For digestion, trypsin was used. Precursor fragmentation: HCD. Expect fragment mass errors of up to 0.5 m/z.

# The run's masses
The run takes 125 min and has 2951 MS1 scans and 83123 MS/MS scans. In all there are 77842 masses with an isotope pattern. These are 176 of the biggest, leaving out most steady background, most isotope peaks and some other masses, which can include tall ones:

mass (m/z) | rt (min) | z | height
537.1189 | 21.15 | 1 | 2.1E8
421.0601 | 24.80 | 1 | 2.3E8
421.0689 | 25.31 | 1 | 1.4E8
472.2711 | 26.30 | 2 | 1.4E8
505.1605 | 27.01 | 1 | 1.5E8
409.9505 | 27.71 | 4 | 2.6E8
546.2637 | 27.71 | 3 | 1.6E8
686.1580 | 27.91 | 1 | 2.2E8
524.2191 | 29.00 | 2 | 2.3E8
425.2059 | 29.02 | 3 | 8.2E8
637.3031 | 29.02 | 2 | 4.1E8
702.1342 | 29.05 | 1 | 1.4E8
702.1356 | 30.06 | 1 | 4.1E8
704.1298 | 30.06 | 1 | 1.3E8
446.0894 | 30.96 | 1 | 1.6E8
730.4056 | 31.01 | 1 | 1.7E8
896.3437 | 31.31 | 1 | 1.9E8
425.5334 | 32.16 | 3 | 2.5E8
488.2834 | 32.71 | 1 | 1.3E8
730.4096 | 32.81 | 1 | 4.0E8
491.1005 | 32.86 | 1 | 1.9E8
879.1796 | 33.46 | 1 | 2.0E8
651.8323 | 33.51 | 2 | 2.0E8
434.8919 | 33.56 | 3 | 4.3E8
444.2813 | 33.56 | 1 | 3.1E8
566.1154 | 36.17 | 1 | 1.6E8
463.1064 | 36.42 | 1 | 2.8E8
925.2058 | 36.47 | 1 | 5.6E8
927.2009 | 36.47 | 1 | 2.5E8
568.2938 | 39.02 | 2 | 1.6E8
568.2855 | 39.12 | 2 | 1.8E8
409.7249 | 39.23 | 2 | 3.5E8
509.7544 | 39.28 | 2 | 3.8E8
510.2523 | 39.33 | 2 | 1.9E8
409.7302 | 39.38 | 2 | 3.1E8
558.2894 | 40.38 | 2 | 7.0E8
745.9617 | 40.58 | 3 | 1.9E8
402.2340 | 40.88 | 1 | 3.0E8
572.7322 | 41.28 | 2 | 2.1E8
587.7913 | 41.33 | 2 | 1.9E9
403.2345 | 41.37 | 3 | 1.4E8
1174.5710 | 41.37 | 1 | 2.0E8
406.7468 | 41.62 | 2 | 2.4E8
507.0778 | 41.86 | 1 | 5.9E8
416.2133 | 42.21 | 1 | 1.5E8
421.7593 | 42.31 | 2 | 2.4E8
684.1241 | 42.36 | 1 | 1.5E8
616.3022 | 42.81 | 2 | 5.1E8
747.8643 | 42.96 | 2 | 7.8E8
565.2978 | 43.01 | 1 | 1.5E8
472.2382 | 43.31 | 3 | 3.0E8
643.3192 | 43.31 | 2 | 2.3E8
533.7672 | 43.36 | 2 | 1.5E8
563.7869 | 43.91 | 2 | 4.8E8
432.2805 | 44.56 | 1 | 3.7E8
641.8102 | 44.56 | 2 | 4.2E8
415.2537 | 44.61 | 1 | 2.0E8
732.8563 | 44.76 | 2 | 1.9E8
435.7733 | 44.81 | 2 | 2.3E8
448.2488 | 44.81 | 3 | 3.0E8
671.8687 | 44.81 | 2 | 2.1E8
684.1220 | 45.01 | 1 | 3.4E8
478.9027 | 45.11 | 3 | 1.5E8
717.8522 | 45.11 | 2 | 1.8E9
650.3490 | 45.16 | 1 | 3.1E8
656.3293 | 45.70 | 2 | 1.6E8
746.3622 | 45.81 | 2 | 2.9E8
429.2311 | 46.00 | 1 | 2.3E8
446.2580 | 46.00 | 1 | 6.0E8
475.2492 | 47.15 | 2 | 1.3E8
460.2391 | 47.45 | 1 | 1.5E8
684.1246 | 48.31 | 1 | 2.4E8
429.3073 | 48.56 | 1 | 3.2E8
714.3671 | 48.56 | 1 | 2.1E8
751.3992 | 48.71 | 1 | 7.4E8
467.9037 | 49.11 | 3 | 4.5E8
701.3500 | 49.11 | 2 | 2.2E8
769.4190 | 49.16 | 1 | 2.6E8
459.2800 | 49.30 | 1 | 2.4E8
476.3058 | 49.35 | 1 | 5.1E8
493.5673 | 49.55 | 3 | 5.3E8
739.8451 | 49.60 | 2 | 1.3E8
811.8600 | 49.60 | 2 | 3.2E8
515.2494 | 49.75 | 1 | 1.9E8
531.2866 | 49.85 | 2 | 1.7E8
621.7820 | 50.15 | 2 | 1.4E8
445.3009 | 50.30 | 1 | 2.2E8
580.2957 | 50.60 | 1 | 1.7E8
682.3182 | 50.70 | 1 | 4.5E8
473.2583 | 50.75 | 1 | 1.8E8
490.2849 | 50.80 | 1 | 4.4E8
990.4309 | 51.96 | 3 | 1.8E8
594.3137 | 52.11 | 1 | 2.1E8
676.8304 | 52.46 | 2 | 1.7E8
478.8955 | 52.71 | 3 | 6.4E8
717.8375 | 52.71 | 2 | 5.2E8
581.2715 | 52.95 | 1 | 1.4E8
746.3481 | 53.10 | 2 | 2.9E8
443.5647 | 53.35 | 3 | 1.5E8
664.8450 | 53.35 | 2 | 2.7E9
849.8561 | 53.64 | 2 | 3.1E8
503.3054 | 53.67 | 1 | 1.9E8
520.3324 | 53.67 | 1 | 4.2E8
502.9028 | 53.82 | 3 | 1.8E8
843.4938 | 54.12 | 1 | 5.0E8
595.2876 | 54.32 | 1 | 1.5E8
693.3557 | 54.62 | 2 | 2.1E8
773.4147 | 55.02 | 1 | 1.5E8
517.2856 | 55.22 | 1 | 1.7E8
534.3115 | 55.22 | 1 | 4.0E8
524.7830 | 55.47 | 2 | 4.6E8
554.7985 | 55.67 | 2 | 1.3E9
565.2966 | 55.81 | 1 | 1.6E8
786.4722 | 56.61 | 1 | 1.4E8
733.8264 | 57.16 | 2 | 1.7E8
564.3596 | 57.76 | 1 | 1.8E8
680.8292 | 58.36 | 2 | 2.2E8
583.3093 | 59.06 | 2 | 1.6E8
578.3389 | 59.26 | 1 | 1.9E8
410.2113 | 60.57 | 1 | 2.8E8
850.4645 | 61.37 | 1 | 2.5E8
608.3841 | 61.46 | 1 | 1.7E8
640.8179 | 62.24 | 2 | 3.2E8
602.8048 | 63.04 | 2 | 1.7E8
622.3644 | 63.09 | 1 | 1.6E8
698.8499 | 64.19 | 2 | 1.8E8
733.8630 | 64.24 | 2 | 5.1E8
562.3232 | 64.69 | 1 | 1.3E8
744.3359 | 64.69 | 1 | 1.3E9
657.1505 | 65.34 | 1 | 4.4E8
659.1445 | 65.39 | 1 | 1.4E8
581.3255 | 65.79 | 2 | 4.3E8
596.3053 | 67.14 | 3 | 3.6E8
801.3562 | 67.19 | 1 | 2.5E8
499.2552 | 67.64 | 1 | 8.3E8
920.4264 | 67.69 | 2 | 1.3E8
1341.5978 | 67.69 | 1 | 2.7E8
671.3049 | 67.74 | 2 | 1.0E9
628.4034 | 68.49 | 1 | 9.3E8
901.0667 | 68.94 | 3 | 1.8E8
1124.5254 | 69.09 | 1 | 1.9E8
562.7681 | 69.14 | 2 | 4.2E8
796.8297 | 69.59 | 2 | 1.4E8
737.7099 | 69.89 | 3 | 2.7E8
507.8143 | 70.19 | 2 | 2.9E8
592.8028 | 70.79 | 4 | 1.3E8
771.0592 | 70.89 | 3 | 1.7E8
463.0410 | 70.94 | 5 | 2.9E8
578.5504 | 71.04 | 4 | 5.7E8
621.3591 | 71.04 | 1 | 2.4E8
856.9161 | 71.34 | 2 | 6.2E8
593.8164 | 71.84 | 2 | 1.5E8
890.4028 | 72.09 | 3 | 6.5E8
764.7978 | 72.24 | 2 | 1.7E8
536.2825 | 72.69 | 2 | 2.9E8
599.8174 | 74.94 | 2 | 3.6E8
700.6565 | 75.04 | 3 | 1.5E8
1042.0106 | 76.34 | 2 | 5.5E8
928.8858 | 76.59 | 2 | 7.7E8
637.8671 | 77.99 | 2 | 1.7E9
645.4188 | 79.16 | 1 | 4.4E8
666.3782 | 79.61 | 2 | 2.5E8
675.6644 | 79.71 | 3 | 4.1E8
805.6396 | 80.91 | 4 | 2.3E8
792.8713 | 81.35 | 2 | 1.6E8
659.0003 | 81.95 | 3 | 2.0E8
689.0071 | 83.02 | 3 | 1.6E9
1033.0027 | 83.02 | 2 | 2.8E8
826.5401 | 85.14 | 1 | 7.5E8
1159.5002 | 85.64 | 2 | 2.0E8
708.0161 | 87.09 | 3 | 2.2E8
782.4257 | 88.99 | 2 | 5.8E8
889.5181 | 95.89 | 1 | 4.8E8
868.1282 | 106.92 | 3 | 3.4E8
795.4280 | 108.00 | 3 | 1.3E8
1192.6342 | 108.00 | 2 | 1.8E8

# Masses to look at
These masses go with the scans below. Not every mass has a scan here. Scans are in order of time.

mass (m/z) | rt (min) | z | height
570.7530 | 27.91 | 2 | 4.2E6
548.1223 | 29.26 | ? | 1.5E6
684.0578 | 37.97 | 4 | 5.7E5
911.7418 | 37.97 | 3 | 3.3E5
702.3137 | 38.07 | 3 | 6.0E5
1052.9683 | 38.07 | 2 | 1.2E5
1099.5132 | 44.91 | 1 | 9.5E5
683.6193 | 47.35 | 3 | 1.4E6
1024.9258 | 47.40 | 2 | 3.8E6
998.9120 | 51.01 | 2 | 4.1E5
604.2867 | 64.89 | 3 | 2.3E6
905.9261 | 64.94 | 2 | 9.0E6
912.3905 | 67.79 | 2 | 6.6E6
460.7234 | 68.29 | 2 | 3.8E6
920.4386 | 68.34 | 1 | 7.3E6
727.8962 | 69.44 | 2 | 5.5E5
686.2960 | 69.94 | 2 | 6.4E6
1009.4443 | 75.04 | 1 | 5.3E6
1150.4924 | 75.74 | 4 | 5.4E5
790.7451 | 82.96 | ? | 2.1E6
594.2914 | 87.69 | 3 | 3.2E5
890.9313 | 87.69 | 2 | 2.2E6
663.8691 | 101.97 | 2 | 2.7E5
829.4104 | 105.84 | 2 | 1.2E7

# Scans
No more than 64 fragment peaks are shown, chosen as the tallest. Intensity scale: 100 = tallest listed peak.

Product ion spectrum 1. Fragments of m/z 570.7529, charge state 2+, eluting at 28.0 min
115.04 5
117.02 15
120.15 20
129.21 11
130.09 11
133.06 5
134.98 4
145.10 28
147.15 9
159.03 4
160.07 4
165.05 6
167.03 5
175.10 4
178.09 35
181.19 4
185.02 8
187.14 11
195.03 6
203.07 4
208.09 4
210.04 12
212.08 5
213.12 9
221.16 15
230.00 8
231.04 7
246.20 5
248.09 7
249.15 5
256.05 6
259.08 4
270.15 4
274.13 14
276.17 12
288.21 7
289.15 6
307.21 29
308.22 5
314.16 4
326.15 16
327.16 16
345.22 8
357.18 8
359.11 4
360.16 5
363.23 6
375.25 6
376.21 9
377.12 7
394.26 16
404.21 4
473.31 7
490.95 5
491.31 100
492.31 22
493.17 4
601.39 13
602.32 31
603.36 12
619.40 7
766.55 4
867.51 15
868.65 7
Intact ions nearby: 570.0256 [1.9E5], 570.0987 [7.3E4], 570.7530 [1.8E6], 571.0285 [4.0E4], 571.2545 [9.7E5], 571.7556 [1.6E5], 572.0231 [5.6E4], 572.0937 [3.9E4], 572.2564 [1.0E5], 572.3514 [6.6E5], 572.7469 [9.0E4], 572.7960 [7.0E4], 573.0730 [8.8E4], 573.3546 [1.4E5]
Marked peaks: 147.15 -> y1; 307.21 -> y2; 394.26 -> y3; 491.31 -> y4; 619.40 -> y5; 766.55 -> y6; 867.51 -> y7; 145.10 -> b2; 274.13 -> b3; 375.25 -> b4; 129.21 -> y1-H2O; 130.09 -> y1-NH3; 376.21 -> y3-H2O; 473.31 -> y4-H2O; 601.39 -> y5-H2O; 602.32 -> y5-NH3; 357.18 -> b4-H2O; 117.02 -> a2; 246.20 -> a3; 120.15 -> imm F; 492.31 -> y4 13C; 603.36 -> y5-NH3 13C; 868.65 -> y7 13C
Match: SGETFQPSC[Carbamidomethyl]K 99%

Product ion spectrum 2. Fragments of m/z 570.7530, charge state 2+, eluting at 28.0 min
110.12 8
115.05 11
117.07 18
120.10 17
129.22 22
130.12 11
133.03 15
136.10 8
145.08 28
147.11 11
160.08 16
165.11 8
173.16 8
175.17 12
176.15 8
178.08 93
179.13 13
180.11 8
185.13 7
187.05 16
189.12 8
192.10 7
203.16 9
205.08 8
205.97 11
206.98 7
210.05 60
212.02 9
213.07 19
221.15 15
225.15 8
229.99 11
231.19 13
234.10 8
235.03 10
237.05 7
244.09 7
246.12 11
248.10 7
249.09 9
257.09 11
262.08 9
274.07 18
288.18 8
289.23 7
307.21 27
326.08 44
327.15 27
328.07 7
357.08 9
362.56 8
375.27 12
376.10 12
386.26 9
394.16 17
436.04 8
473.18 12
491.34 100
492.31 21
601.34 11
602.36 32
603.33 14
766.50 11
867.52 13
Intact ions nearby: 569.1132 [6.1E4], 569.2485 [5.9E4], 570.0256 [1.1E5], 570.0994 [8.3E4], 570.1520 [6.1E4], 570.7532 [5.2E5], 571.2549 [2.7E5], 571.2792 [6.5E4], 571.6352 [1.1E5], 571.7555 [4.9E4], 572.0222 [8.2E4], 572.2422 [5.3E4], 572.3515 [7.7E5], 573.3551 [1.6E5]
Same precursor as scan 1 and at about the same time. The peaks in common include that scan's b3, b4, y1, y2, y3, y4, y6 and y7.
Marked peaks: 147.11 -> y1; 307.21 -> y2; 394.16 -> y3; 491.34 -> y4; 766.50 -> y6; 867.52 -> y7; 145.08 -> b2; 274.07 -> b3; 375.27 -> b4; 129.22 -> y1-H2O; 376.10 -> y3-H2O; 473.18 -> y4-H2O; 601.34 -> y5-H2O; 602.36 -> y5-NH3; 357.08 -> b4-H2O; 117.07 -> a2; 246.12 -> a3; 120.10 -> imm F; 492.31 -> y4 13C; 603.33 -> y5-NH3 13C
Match: SGETFQPSC[Carbamidomethyl]K 99%

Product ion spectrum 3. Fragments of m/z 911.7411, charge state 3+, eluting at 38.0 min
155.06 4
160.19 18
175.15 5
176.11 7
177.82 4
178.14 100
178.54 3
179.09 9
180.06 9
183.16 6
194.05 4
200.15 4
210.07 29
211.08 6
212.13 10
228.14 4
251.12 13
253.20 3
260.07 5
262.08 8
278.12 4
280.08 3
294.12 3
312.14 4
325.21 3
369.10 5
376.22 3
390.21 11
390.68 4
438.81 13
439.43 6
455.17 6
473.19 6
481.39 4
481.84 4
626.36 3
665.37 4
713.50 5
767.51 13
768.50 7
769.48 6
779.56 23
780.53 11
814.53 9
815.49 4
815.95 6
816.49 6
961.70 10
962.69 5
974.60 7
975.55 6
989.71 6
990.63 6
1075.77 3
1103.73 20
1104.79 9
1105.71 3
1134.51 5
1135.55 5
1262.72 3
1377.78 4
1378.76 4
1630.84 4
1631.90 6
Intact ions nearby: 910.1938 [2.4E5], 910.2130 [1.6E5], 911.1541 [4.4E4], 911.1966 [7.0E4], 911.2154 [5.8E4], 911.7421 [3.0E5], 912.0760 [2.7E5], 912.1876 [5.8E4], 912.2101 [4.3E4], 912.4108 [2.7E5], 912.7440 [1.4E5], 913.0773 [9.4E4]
Marked peaks: 175.15 -> y1; 376.22 -> y3; 626.36 -> y5; 713.50 -> y6; 814.53 -> y7; 974.60 -> y8; 1134.51 -> y9; 1262.72 -> y10; 1377.78 -> y11; 767.51 -> y13++; 1630.84 -> y14; 665.37 -> b5; 779.56 -> b6; 390.21 -> b6++; 438.81 -> b7++; 989.71 -> b8; 1103.73 -> b9; 961.70 -> a8; 780.53 -> b6 13C; 815.49 -> y7 13C; 975.55 -> y8 13C; 1104.79 -> b9 13C; 1378.76 -> y11 13C
Match: IRHEENPINPGVDQC[Carbamidomethyl]C[Carbamidomethyl]TSSYSNR 99%

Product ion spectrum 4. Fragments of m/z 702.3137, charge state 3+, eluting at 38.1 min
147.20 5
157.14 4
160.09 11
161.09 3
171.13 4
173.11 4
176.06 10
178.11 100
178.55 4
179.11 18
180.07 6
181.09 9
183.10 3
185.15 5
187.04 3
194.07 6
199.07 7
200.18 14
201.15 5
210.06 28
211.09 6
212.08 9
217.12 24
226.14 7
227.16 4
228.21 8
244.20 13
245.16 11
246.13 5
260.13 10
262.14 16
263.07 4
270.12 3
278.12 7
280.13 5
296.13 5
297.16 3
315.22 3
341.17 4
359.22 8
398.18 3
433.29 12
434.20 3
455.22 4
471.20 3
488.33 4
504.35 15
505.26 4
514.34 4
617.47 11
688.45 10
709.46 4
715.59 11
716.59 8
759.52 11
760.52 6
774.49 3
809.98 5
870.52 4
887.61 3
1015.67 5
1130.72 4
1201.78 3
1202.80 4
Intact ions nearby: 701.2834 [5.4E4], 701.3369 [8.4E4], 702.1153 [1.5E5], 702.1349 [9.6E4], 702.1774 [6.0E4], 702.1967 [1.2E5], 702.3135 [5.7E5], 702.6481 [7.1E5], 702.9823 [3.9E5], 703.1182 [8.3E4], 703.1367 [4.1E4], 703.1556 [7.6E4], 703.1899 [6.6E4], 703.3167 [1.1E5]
Marked peaks: 147.20 -> y1; 262.14 -> y2; 433.29 -> y4; 504.35 -> y5; 617.47 -> y6; 688.45 -> y7; 759.52 -> y8; 887.61 -> y9; 1015.67 -> y10; 1130.72 -> y11; 1201.78 -> y12; 488.33 -> b4; 244.20 -> y2-H2O; 870.52 -> y9-NH3; 341.17 -> b3-H2O; 471.20 -> b4-NH3; 217.12 -> a2 or y4++; 434.20 -> y4 13C; 505.26 -> y5 13C; 760.52 -> y8 13C
Match: DENEAESEADKQAALAGNDK 99%

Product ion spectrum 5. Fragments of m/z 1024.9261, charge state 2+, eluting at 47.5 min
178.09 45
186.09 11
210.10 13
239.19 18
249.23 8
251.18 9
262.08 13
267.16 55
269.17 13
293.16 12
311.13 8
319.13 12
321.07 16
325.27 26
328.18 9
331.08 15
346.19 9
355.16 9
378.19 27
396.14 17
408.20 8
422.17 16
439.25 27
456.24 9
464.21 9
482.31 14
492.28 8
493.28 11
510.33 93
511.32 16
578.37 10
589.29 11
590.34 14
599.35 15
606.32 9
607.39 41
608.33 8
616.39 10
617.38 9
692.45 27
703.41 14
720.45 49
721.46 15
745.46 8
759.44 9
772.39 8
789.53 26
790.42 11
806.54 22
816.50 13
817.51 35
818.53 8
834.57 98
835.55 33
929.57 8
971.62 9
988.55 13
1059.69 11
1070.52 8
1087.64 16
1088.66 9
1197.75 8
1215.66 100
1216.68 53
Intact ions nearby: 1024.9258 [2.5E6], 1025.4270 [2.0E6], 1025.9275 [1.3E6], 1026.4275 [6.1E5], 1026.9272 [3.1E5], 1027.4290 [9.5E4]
Marked peaks: 269.17 -> y2; 617.38 -> y5; 1215.66 -> y11; 267.16 -> b2; 396.14 -> b3; 510.33 -> b4; 607.39 -> b5; 720.45 -> b6; 834.57 -> b7; 988.55 -> b9; 1087.64 -> b10; 251.18 -> y2-H2O; 439.25 -> y4-H2O; 599.35 -> y5-H2O; 249.23 -> b2-H2O; 378.19 -> b3-H2O; 492.28 -> b4-H2O; 493.28 -> b4-NH3; 589.29 -> b5-H2O; 590.34 -> b5-NH3; 703.41 -> b6-NH3; 816.50 -> b7-H2O; 817.51 -> b7-NH3; 971.62 -> b9-NH3; 1070.52 -> b10-NH3; 239.19 -> a2; 482.31 -> a4; 692.45 -> a6; 806.54 -> a7; 511.32 -> b4 13C; 608.33 -> b5 13C; 721.46 -> b6 13C; 818.53 -> b7-NH3 13C; 835.55 -> b7 13C; 1088.66 -> b10 13C; 1216.68 -> y11 13C
Match: HEENPINPGVGQC[Carbamidomethyl]C[Carbamidomethyl]TSSY 99%

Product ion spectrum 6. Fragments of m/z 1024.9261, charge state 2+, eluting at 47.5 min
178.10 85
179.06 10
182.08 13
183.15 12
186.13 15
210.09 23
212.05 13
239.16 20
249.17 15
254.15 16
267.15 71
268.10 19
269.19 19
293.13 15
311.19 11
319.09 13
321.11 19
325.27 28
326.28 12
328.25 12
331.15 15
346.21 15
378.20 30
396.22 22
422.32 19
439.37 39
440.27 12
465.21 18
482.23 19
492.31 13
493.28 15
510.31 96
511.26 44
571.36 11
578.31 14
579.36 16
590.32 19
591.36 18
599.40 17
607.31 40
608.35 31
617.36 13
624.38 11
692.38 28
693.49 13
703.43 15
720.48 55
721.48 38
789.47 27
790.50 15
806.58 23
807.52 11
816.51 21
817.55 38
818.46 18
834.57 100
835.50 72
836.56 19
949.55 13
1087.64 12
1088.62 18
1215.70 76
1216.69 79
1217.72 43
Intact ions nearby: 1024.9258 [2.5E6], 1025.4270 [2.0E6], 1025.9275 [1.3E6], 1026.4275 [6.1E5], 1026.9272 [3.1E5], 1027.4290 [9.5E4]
The same precursor as scan 5 and at about the same time. The peaks in common include scan 5's b3, b4, b5, b6, b7, b10, y5 and y11.
Marked peaks: 182.08 -> y1; 617.36 -> y5; 1215.70 -> y11; 267.15 -> b2; 396.22 -> b3; 510.31 -> b4; 607.31 -> b5; 720.48 -> b6; 834.57 -> b7; 1087.64 -> b10; 249.17 -> b2-H2O; 378.20 -> b3-H2O; 492.31 -> b4-H2O; 493.28 -> b4-NH3; 590.32 -> b5-NH3; 703.43 -> b6-NH3; 816.51 -> b7-H2O; 817.55 -> b7-NH3; 239.16 -> a2; 482.23 -> a4; 579.36 -> a5; 692.38 -> a6; 806.58 -> a7; 511.26 -> b4 13C; 818.46 -> b7-NH3 13C
Match: HEENPINPGVGQC[Carbamidomethyl]C[Carbamidomethyl]TSSY 99%

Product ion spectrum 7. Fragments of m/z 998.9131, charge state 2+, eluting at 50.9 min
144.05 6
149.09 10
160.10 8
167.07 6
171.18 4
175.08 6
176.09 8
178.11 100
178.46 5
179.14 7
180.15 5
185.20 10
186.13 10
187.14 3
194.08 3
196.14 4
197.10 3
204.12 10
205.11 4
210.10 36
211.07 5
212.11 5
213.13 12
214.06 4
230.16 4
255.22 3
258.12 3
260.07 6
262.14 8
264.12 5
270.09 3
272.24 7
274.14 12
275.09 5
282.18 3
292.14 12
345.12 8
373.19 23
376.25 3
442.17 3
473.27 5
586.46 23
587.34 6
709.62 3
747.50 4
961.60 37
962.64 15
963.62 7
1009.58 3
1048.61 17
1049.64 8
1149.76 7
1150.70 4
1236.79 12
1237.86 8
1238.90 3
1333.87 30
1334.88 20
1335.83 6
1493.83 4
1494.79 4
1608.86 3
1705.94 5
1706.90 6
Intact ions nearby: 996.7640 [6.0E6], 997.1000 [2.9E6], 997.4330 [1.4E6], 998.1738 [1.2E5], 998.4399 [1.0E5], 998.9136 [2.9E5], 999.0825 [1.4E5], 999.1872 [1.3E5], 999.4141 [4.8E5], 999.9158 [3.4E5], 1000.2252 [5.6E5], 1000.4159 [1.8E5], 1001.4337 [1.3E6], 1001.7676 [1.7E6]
Marked peaks: 175.08 -> y1; 272.24 -> y2; 473.27 -> y4; 586.46 -> y5; 961.60 -> y8; 1048.61 -> y9; 1149.76 -> y10; 1236.79 -> y11; 1333.87 -> y12; 1493.83 -> y13; 747.50 -> y13++; 1608.86 -> y14; 1705.94 -> y15; 292.14 -> b2; 255.22 -> y2-NH3; 274.14 -> b2-H2O; 264.12 -> a2; 587.34 -> y5 13C; 962.64 -> y8 13C; 1049.64 -> y9 13C; 1150.70 -> y10 13C; 1237.86 -> y11 13C; 1334.88 -> y12 13C; 1494.79 -> y13 13C; 1706.90 -> y15 13C
Match: MC[Carbamidomethyl]PDC[Carbamidomethyl]PSTSPYDLSNPR 99%

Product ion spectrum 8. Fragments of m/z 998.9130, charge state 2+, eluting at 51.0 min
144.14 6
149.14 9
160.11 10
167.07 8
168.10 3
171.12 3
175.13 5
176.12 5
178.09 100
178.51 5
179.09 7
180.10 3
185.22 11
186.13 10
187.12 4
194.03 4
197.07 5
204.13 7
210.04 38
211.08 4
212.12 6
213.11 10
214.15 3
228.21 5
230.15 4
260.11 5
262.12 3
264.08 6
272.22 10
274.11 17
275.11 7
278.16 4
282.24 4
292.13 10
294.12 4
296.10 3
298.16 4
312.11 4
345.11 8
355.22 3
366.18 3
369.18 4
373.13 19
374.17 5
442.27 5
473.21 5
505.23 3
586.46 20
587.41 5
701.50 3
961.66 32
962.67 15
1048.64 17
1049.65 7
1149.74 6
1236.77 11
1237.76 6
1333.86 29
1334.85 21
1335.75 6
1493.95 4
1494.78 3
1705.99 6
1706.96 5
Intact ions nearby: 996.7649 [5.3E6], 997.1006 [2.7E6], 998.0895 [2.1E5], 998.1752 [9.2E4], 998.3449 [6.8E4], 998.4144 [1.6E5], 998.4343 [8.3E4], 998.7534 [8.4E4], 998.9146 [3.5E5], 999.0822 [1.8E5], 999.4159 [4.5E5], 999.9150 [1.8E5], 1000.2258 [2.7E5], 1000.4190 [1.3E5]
The same precursor as scan 7 and at about the same time. Shared peaks include that scan's y5, y8, y9, y10, y11, y12, y13 and y15.
Marked peaks: 175.13 -> y1; 272.22 -> y2; 473.21 -> y4; 586.46 -> y5; 701.50 -> y6; 961.66 -> y8; 1048.64 -> y9; 1149.74 -> y10; 1236.77 -> y11; 1333.86 -> y12; 1493.95 -> y13; 1705.99 -> y15; 292.13 -> b2; 369.18 -> y3-NH3; 274.11 -> b2-H2O; 264.08 -> a2; 587.41 -> y5 13C; 962.67 -> y8 13C; 1049.65 -> y9 13C; 1237.76 -> y11 13C; 1334.85 -> y12 13C; 1494.78 -> y13 13C; 1706.96 -> y15 13C
Match: MC[Carbamidomethyl]PDC[Carbamidomethyl]PSTSPYDLSNPR 99%

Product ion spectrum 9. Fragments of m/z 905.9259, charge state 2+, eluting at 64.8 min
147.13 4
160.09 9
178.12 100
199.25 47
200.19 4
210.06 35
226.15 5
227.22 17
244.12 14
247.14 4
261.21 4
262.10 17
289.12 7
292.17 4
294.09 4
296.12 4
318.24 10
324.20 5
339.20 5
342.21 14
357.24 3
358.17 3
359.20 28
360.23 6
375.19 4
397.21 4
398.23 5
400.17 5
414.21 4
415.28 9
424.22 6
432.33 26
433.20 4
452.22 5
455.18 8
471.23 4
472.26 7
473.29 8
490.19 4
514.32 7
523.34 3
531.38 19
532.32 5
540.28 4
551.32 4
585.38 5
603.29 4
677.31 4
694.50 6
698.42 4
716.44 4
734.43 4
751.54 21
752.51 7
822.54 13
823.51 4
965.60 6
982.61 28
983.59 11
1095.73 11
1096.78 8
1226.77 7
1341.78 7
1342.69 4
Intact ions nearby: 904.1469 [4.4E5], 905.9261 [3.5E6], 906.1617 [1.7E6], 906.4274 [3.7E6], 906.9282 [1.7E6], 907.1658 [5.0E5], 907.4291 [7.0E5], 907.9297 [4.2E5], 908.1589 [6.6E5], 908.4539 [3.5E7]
Marked peaks: 147.13 -> y1; 261.21 -> y2; 318.24 -> y3; 432.33 -> y4; 531.38 -> y5; 694.50 -> y6; 751.54 -> y7; 822.54 -> y8; 982.61 -> y9; 1095.73 -> y10; 1226.77 -> y11; 1341.78 -> y12; 227.22 -> b2; 342.21 -> b3; 585.38 -> b5; 716.44 -> b6; 244.12 -> y2-NH3; 415.28 -> y4-NH3; 514.32 -> y5-NH3; 734.43 -> y7-NH3; 965.60 -> y9-NH3; 324.20 -> b3-H2O; 698.42 -> b6-H2O; 199.25 -> a2; 433.20 -> y4 13C; 532.32 -> y5 13C; 752.51 -> y7 13C; 823.51 -> y8 13C; 983.59 -> y9 13C; 1096.78 -> y10 13C; 1342.69 -> y12 13C
Match: LIDQDMLC[Carbamidomethyl]AGYVNGNK 99%

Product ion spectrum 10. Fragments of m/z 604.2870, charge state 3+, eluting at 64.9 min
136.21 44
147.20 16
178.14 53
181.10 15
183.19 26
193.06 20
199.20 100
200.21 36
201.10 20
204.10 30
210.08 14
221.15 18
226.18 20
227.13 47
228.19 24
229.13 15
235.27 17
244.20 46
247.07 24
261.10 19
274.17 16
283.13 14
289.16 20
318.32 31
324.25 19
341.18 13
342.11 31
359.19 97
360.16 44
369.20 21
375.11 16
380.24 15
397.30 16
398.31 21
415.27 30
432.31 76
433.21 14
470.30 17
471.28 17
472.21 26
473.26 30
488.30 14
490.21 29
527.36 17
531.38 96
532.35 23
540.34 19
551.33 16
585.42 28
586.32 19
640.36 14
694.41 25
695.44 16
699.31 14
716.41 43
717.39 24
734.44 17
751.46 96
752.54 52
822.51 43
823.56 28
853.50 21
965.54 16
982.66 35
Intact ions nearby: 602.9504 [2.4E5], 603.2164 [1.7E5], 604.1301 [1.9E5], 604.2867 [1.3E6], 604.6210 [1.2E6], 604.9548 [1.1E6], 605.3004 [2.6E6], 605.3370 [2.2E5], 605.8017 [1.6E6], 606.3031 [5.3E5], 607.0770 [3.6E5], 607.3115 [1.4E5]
Same neutral mass as scan 9, in a different charge state and at about the same time. Shared peaks include that scan's y2, y3, y4, y5, y6, y7, y8 and y9.
Marked peaks: 147.20 -> y1; 261.10 -> y2; 318.32 -> y3; 432.31 -> y4; 531.38 -> y5; 694.41 -> y6; 751.46 -> y7; 822.51 -> y8; 982.66 -> y9; 227.13 -> b2; 470.30 -> b4; 585.42 -> b5; 716.41 -> b6; 734.44 -> y7-NH3; 965.54 -> y9-NH3; 324.25 -> b3-H2O; 199.20 -> a2; 415.27 -> y4-NH3 or b7++; 136.21 -> imm Y; 433.21 -> y4 13C; 532.35 -> y5 13C; 717.39 -> b6 13C; 752.54 -> y7 13C; 823.56 -> y8 13C
Match: LIDQDMLC[Carbamidomethyl]AGYVNGNK 99%

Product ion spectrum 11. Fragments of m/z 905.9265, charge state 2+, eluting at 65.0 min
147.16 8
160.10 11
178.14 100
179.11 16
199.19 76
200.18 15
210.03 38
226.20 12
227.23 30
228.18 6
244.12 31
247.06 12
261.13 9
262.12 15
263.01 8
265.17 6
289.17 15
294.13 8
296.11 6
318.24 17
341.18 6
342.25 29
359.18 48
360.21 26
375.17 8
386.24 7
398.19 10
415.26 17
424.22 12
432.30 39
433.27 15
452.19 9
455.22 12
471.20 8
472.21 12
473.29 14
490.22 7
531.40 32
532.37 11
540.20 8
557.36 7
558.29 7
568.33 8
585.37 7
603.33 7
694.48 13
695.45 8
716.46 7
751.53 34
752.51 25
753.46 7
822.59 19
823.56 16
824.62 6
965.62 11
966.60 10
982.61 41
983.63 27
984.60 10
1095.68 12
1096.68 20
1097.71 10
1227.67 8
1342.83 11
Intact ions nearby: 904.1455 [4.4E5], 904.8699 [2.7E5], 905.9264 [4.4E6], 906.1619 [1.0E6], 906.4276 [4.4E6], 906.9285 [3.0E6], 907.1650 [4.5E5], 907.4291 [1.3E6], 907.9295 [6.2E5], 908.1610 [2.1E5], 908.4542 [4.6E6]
The same neutral mass as scan 10, at another charge and at about the same time. Shared peaks include scan 10's y2, y3, y4, y5, y6, y7, y8 and y9.
Marked peaks: 147.16 -> y1; 261.13 -> y2; 318.24 -> y3; 432.30 -> y4; 531.40 -> y5; 694.48 -> y6; 751.53 -> y7; 822.59 -> y8; 982.61 -> y9; 1095.68 -> y10; 227.23 -> b2; 342.25 -> b3; 585.37 -> b5; 716.46 -> b6; 415.26 -> y4-NH3; 452.19 -> b4-H2O; 568.33 -> b5-NH3; 199.19 -> a2; 557.36 -> a5; 433.27 -> y4 13C; 532.37 -> y5 13C; 695.45 -> y6 13C; 983.63 -> y9 13C
Match: LIDQDMLC[Carbamidomethyl]AGYVNGNK 99%

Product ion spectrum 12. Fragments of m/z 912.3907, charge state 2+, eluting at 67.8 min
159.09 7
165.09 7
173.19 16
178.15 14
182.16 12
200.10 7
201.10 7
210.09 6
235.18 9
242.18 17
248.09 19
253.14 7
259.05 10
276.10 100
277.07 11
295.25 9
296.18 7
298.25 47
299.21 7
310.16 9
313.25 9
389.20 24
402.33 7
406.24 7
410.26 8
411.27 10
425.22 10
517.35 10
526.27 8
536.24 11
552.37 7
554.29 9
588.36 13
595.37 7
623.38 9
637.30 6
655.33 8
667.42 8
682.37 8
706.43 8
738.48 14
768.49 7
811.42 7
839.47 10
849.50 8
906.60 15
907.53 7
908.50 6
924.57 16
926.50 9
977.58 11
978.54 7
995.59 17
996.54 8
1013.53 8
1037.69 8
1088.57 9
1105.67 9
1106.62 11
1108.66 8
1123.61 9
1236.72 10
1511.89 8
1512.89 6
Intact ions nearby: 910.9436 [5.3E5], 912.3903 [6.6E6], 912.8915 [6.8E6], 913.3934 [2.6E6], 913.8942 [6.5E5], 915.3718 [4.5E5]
Marked peaks: 182.16 -> y1; 295.25 -> y2; 1123.61 -> y10; 1236.72 -> y11; 276.10 -> b2; 389.20 -> b3; 517.35 -> b4; 588.36 -> b5; 165.09 -> y1-NH3; 552.37 -> y5-H2O; 667.42 -> y6-H2O; 248.09 -> a2
Match: DC[Carbamidomethyl]LQALEDGHDTSSIY 90%

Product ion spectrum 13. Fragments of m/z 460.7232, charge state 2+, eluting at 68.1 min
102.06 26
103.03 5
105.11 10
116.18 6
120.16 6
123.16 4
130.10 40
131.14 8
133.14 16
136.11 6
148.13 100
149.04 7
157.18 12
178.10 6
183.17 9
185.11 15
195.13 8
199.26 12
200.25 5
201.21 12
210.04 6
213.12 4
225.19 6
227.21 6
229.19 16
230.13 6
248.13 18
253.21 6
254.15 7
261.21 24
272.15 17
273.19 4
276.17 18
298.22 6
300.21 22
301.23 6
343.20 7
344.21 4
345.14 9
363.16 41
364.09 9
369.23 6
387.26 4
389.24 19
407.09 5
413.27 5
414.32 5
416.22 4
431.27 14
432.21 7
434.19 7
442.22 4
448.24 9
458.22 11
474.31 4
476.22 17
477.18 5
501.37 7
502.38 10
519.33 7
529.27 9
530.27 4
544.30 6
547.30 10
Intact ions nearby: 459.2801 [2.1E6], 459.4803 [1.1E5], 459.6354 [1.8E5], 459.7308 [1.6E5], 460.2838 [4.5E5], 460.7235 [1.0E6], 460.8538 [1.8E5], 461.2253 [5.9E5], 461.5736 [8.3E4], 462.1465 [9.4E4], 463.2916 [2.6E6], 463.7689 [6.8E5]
Marked peaks: 148.13 -> y1; 261.21 -> y2; 248.13 -> b2; 363.16 -> b3; 476.22 -> b4; 547.30 -> b5; 130.10 -> y1-H2O; 345.14 -> b3-H2O; 458.22 -> b4-H2O; 529.27 -> b5-H2O; 448.24 -> a4; 364.09 -> b3 13C; 477.18 -> b4 13C; 530.27 -> b5-H2O 13C
Match: SC[Carbamidomethyl]DLALLE 99%

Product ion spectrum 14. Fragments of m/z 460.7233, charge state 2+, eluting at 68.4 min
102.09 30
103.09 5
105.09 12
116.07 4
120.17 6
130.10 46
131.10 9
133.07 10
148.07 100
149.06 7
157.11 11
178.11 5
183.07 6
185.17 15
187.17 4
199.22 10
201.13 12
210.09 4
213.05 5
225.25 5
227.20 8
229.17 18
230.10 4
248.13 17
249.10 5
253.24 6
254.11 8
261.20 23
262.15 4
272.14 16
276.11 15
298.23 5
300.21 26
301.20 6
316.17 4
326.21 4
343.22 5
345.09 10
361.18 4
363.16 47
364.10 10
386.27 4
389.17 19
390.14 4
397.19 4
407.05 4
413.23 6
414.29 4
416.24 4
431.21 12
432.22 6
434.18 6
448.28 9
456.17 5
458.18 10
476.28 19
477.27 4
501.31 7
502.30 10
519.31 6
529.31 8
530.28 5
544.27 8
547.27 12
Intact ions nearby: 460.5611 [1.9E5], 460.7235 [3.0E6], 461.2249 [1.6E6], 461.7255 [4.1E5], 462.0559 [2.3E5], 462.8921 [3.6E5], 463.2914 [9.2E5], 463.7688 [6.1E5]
The same precursor as scan 13 and at about the same time. The peaks in common include that scan's b2, b3, b4, b5, y1 and y2.
Marked peaks: 148.07 -> y1; 261.20 -> y2; 248.13 -> b2; 363.16 -> b3; 476.28 -> b4; 547.27 -> b5; 130.10 -> y1-H2O; 345.09 -> b3-H2O; 458.18 -> b4-H2O; 529.31 -> b5-H2O; 448.28 -> a4; 364.10 -> b3 13C; 477.27 -> b4 13C
Match: SC[Carbamidomethyl]DLALLE 99%

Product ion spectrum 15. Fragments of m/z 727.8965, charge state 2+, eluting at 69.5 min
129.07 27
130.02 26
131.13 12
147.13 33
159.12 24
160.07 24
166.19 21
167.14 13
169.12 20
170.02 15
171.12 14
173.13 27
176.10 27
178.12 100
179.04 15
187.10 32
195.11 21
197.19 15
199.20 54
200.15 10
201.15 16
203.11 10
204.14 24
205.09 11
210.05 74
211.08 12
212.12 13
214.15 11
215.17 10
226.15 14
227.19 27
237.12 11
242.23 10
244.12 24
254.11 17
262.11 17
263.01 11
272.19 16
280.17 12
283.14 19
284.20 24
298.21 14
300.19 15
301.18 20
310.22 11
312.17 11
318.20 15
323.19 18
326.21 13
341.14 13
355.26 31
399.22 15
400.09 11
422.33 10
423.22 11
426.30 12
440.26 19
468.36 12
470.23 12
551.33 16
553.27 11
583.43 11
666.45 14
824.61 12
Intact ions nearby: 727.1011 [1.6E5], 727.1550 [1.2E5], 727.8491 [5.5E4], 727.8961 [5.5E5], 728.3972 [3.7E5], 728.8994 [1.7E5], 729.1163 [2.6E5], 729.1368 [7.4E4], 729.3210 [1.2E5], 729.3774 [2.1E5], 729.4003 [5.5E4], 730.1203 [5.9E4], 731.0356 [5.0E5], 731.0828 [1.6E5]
Marked peaks: 147.13 -> y1; 204.14 -> y2; 318.20 -> y3; 227.19 -> b2; 355.26 -> b3; 470.23 -> b4; 666.45 -> b6; 824.61 -> b8; 129.07 -> y1-H2O; 187.10 -> y2-NH3; 300.19 -> y3-H2O; 301.18 -> y3-NH3; 399.22 -> y4-H2O; 199.20 -> a2
Match: LIQDPVTGLTVNGQ 99%

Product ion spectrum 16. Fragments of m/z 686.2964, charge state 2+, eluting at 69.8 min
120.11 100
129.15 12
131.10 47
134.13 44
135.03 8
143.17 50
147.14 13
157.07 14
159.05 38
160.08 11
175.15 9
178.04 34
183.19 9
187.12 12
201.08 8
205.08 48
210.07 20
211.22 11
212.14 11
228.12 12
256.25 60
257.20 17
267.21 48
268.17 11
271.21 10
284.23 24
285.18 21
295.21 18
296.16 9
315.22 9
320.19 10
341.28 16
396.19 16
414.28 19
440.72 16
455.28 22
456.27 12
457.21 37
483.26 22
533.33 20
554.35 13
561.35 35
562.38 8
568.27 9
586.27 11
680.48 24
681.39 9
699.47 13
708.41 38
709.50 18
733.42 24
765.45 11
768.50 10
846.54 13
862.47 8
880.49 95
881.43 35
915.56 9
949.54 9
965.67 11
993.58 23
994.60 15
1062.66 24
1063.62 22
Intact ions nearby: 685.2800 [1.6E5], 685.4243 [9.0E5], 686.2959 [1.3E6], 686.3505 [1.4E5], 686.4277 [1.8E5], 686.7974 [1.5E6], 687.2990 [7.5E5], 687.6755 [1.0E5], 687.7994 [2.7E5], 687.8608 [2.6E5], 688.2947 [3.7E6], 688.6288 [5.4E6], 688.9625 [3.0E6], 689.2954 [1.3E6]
Marked peaks: 134.13 -> y1; 205.08 -> y2; 295.21 -> b2; 561.35 -> b4; 708.41 -> b5; 765.45 -> b6; 880.49 -> b7; 993.58 -> b8; 187.12 -> y2-H2O; 862.47 -> b7-H2O; 267.21 -> a2; 396.19 -> a3; 533.33 -> a4; 680.48 -> a5; 562.38 -> b4 13C; 709.50 -> b5 13C; 881.43 -> b7 13C; 994.60 -> b8 13C
Match: FFEHFGDLSSAD 99%

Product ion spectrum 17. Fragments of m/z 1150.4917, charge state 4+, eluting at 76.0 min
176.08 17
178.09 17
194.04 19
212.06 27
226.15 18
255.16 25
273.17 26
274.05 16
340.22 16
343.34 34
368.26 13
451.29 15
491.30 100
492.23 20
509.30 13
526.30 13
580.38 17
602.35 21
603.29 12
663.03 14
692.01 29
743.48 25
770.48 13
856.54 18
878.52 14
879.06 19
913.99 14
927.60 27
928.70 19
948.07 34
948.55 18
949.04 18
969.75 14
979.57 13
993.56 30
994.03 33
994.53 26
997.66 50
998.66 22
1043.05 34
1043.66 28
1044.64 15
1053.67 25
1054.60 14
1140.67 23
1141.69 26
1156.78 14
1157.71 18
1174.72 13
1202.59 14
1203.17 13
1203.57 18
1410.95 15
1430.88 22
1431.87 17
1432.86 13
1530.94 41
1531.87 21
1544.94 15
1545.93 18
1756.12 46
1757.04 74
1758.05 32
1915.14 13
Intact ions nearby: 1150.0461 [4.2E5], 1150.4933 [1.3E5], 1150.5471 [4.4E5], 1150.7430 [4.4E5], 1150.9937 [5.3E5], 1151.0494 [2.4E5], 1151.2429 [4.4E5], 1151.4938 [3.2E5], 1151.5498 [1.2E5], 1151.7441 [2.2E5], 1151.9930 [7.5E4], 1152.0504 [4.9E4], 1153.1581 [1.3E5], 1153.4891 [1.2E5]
Marked peaks: no ion series assigned
Match: no peptide assigned

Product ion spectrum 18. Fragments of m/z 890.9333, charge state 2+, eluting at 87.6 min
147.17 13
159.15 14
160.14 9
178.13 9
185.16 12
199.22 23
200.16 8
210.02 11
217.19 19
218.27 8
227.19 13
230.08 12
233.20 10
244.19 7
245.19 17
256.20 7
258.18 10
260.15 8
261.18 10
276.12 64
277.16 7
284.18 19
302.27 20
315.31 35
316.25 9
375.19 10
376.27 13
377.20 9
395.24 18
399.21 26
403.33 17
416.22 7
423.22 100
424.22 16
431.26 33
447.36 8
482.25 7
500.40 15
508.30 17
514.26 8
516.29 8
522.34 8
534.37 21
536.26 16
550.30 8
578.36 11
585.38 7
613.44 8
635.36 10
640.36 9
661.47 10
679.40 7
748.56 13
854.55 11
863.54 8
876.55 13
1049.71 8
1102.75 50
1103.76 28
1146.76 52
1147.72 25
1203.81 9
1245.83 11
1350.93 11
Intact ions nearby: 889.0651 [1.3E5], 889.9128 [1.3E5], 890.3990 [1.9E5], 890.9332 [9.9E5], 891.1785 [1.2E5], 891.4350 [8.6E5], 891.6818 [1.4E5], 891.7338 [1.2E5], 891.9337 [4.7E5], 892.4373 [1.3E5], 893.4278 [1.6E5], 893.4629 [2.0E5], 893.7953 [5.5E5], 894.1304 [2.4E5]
Marked peaks: 147.17 -> y1; 376.27 -> y3; 447.36 -> y4; 534.37 -> y5; 748.56 -> y7; 863.54 -> y8; 1049.71 -> y9; 1146.76 -> y10; 1245.83 -> y11; 276.12 -> b2; 423.22 -> b3; 536.26 -> b4; 635.36 -> b5; 395.24 -> a3; 508.30 -> a4; 258.18 -> y2-NH3 or b2-H2O; 516.29 -> y5-H2O or y9-H2O++; 159.15 -> imm W; 424.22 -> b3 13C; 1147.72 -> y10 13C
Match: C[Carbamidomethyl]DFIVPWDTLSATQK 99%

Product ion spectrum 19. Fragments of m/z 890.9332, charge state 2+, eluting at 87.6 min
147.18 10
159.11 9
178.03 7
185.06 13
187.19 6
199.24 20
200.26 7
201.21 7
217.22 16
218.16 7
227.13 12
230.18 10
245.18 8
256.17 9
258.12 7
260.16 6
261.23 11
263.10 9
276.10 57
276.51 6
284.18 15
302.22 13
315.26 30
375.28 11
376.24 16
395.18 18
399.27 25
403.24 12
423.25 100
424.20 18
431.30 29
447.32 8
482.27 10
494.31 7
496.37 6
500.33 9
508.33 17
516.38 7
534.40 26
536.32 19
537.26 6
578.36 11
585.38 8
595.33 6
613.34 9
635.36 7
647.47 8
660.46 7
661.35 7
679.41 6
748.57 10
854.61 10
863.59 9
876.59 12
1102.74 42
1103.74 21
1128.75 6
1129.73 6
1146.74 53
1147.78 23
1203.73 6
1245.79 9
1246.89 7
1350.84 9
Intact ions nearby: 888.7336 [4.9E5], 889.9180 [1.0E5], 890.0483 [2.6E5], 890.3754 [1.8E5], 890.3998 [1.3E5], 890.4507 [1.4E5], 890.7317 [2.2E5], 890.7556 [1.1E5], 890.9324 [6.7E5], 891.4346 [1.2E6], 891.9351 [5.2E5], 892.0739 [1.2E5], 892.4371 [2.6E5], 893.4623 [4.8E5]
Same precursor as scan 18 and at about the same time. The peaks in common include that scan's y1, y3, y4, y5, y7, y8, y10 and y11.
Marked peaks: 147.18 -> y1; 376.24 -> y3; 447.32 -> y4; 534.40 -> y5; 647.47 -> y6; 748.57 -> y7; 863.59 -> y8; 1146.74 -> y10; 1245.79 -> y11; 276.10 -> b2; 423.25 -> b3; 536.32 -> b4; 635.36 -> b5; 1128.75 -> y10-H2O; 258.12 -> b2-H2O; 395.18 -> a3; 508.33 -> a4; 159.11 -> imm W; 424.20 -> b3 13C; 537.26 -> b4 13C; 1147.78 -> y10 13C; 1246.89 -> y11 13C
Match: C[Carbamidomethyl]DFIVPWDTLSATQK 99%

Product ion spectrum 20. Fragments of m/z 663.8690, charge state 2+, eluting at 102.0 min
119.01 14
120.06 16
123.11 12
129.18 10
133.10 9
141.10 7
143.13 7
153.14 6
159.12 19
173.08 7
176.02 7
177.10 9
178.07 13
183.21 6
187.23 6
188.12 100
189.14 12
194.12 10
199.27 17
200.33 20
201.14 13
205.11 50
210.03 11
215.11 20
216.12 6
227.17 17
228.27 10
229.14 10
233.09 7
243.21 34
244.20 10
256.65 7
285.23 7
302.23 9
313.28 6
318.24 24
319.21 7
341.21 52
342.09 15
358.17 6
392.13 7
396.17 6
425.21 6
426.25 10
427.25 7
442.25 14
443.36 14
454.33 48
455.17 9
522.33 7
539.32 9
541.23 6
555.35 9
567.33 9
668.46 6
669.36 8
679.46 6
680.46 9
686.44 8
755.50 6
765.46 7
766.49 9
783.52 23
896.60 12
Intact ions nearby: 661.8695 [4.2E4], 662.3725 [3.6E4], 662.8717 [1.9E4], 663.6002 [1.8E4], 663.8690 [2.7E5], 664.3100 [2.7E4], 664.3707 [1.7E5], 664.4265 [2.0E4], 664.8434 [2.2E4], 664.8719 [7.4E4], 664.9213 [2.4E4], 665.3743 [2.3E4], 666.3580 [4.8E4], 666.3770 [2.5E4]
Marked peaks: 205.11 -> y1; 318.24 -> y2; 243.21 -> b2; 669.36 -> b6; 783.52 -> b7; 896.60 -> b8; 187.23 -> y1-H2O; 425.21 -> b4-H2O; 522.33 -> b5-H2O; 765.46 -> b7-H2O; 766.49 -> b7-NH3; 215.11 -> a2; 755.50 -> a7; 159.12 -> imm W
Match: IEVTPENIILW 99%

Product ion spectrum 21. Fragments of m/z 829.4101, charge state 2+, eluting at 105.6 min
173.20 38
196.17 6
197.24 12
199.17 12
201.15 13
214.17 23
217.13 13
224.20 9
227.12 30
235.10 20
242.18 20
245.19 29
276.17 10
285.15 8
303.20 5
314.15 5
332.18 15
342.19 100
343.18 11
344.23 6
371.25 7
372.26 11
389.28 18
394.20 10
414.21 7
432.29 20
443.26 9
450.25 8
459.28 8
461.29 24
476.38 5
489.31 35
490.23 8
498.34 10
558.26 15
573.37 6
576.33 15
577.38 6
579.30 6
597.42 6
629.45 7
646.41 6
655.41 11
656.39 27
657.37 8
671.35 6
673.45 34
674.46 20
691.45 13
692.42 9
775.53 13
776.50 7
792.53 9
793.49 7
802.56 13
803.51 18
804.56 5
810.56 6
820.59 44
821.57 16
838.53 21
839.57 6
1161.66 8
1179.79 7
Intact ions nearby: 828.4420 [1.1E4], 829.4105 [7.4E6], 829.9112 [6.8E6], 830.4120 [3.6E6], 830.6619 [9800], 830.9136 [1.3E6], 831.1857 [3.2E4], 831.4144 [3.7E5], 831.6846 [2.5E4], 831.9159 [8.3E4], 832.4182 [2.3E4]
Marked peaks: 245.19 -> y2; 332.18 -> y3; 242.18 -> b2; 389.28 -> b3; 476.38 -> b4; 691.45 -> b7; 838.53 -> b8; 1179.79 -> b11; 227.12 -> y2-H2O; 314.15 -> y3-H2O; 461.29 -> y4-H2O; 576.33 -> y5-H2O; 224.20 -> b2-H2O; 371.25 -> b3-H2O; 372.26 -> b3-NH3; 459.28 -> b4-NH3; 573.37 -> b6-NH3; 673.45 -> b7-H2O; 1161.66 -> b11-H2O; 214.17 -> a2; 810.56 -> a8; 577.38 -> y5-H2O 13C; 839.57 -> b8 13C
Match: QLFSGGTFPEDFSIL 99%

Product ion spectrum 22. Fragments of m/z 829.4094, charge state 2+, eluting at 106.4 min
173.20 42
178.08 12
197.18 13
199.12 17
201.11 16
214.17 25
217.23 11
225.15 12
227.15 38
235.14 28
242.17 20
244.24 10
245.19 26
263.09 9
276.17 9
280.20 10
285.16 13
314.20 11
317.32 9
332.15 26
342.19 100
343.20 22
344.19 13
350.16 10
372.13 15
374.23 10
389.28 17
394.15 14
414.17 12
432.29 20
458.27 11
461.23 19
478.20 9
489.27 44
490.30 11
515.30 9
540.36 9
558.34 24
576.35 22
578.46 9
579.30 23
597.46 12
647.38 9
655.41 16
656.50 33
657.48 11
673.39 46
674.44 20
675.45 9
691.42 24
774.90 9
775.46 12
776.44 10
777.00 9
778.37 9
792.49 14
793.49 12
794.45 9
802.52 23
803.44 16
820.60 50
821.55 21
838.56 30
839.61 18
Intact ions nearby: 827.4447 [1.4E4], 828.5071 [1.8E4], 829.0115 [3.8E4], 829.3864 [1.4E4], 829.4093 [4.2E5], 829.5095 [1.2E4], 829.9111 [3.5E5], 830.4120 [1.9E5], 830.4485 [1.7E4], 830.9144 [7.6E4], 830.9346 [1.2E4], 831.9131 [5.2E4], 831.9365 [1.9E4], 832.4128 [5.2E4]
Same precursor as scan 21. The peaks in common include scan 21's b2, b3, b7, b8, y2 and y3.
Marked peaks: 245.19 -> y2; 332.15 -> y3; 242.17 -> b2; 389.28 -> b3; 691.42 -> b7; 838.56 -> b8; 227.15 -> y2-H2O; 576.35 -> y5-H2O; 225.15 -> b2-NH3; 372.13 -> b3-NH3; 458.27 -> b4-H2O; 515.30 -> b5-H2O; 673.39 -> b7-H2O; 214.17 -> a2; 674.44 -> b7-H2O 13C; 839.61 -> b8 13C
Match: QLFSGGTFPEDFSIL 90%

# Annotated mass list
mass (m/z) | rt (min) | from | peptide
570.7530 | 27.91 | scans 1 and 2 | SGETFQPSC[Carbamidomethyl]K
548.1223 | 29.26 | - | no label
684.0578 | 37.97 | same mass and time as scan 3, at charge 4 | IRHEENPINPGVDQC[Carbamidomethyl]C[Carbamidomethyl]TSSYSNR
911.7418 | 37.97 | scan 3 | IRHEENPINPGVDQC[Carbamidomethyl]C[Carbamidomethyl]TSSYSNR
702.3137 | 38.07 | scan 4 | DENEAESEADKQAALAGNDK
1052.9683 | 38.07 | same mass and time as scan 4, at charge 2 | DENEAESEADKQAALAGNDK
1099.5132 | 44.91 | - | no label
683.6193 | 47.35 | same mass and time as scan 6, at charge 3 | HEENPINPGVGQC[Carbamidomethyl]C[Carbamidomethyl]TSSY
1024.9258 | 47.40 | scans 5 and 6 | HEENPINPGVGQC[Carbamidomethyl]C[Carbamidomethyl]TSSY
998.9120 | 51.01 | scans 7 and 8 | MC[Carbamidomethyl]PDC[Carbamidomethyl]PSTSPYDLSNPR
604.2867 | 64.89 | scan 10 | LIDQDMLC[Carbamidomethyl]AGYVNGNK
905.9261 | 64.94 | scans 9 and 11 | LIDQDMLC[Carbamidomethyl]AGYVNGNK
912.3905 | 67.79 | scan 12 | DC[Carbamidomethyl]LQALEDGHDTSSIY
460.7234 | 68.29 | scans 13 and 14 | SC[Carbamidomethyl]DLALLE
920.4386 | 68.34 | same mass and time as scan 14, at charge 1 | SC[Carbamidomethyl]DLALLE
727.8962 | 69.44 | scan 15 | LIQDPVTGLTVNGQ
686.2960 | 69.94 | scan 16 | FFEHFGDLSSAD
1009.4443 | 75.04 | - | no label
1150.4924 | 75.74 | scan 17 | no label
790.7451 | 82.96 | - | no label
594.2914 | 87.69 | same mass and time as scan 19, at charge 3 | C[Carbamidomethyl]DFIVPWDTLSATQK
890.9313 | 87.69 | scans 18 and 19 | C[Carbamidomethyl]DFIVPWDTLSATQK
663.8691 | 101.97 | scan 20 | IEVTPENIILW
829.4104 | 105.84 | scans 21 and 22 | QLFSGGTFPEDFSIL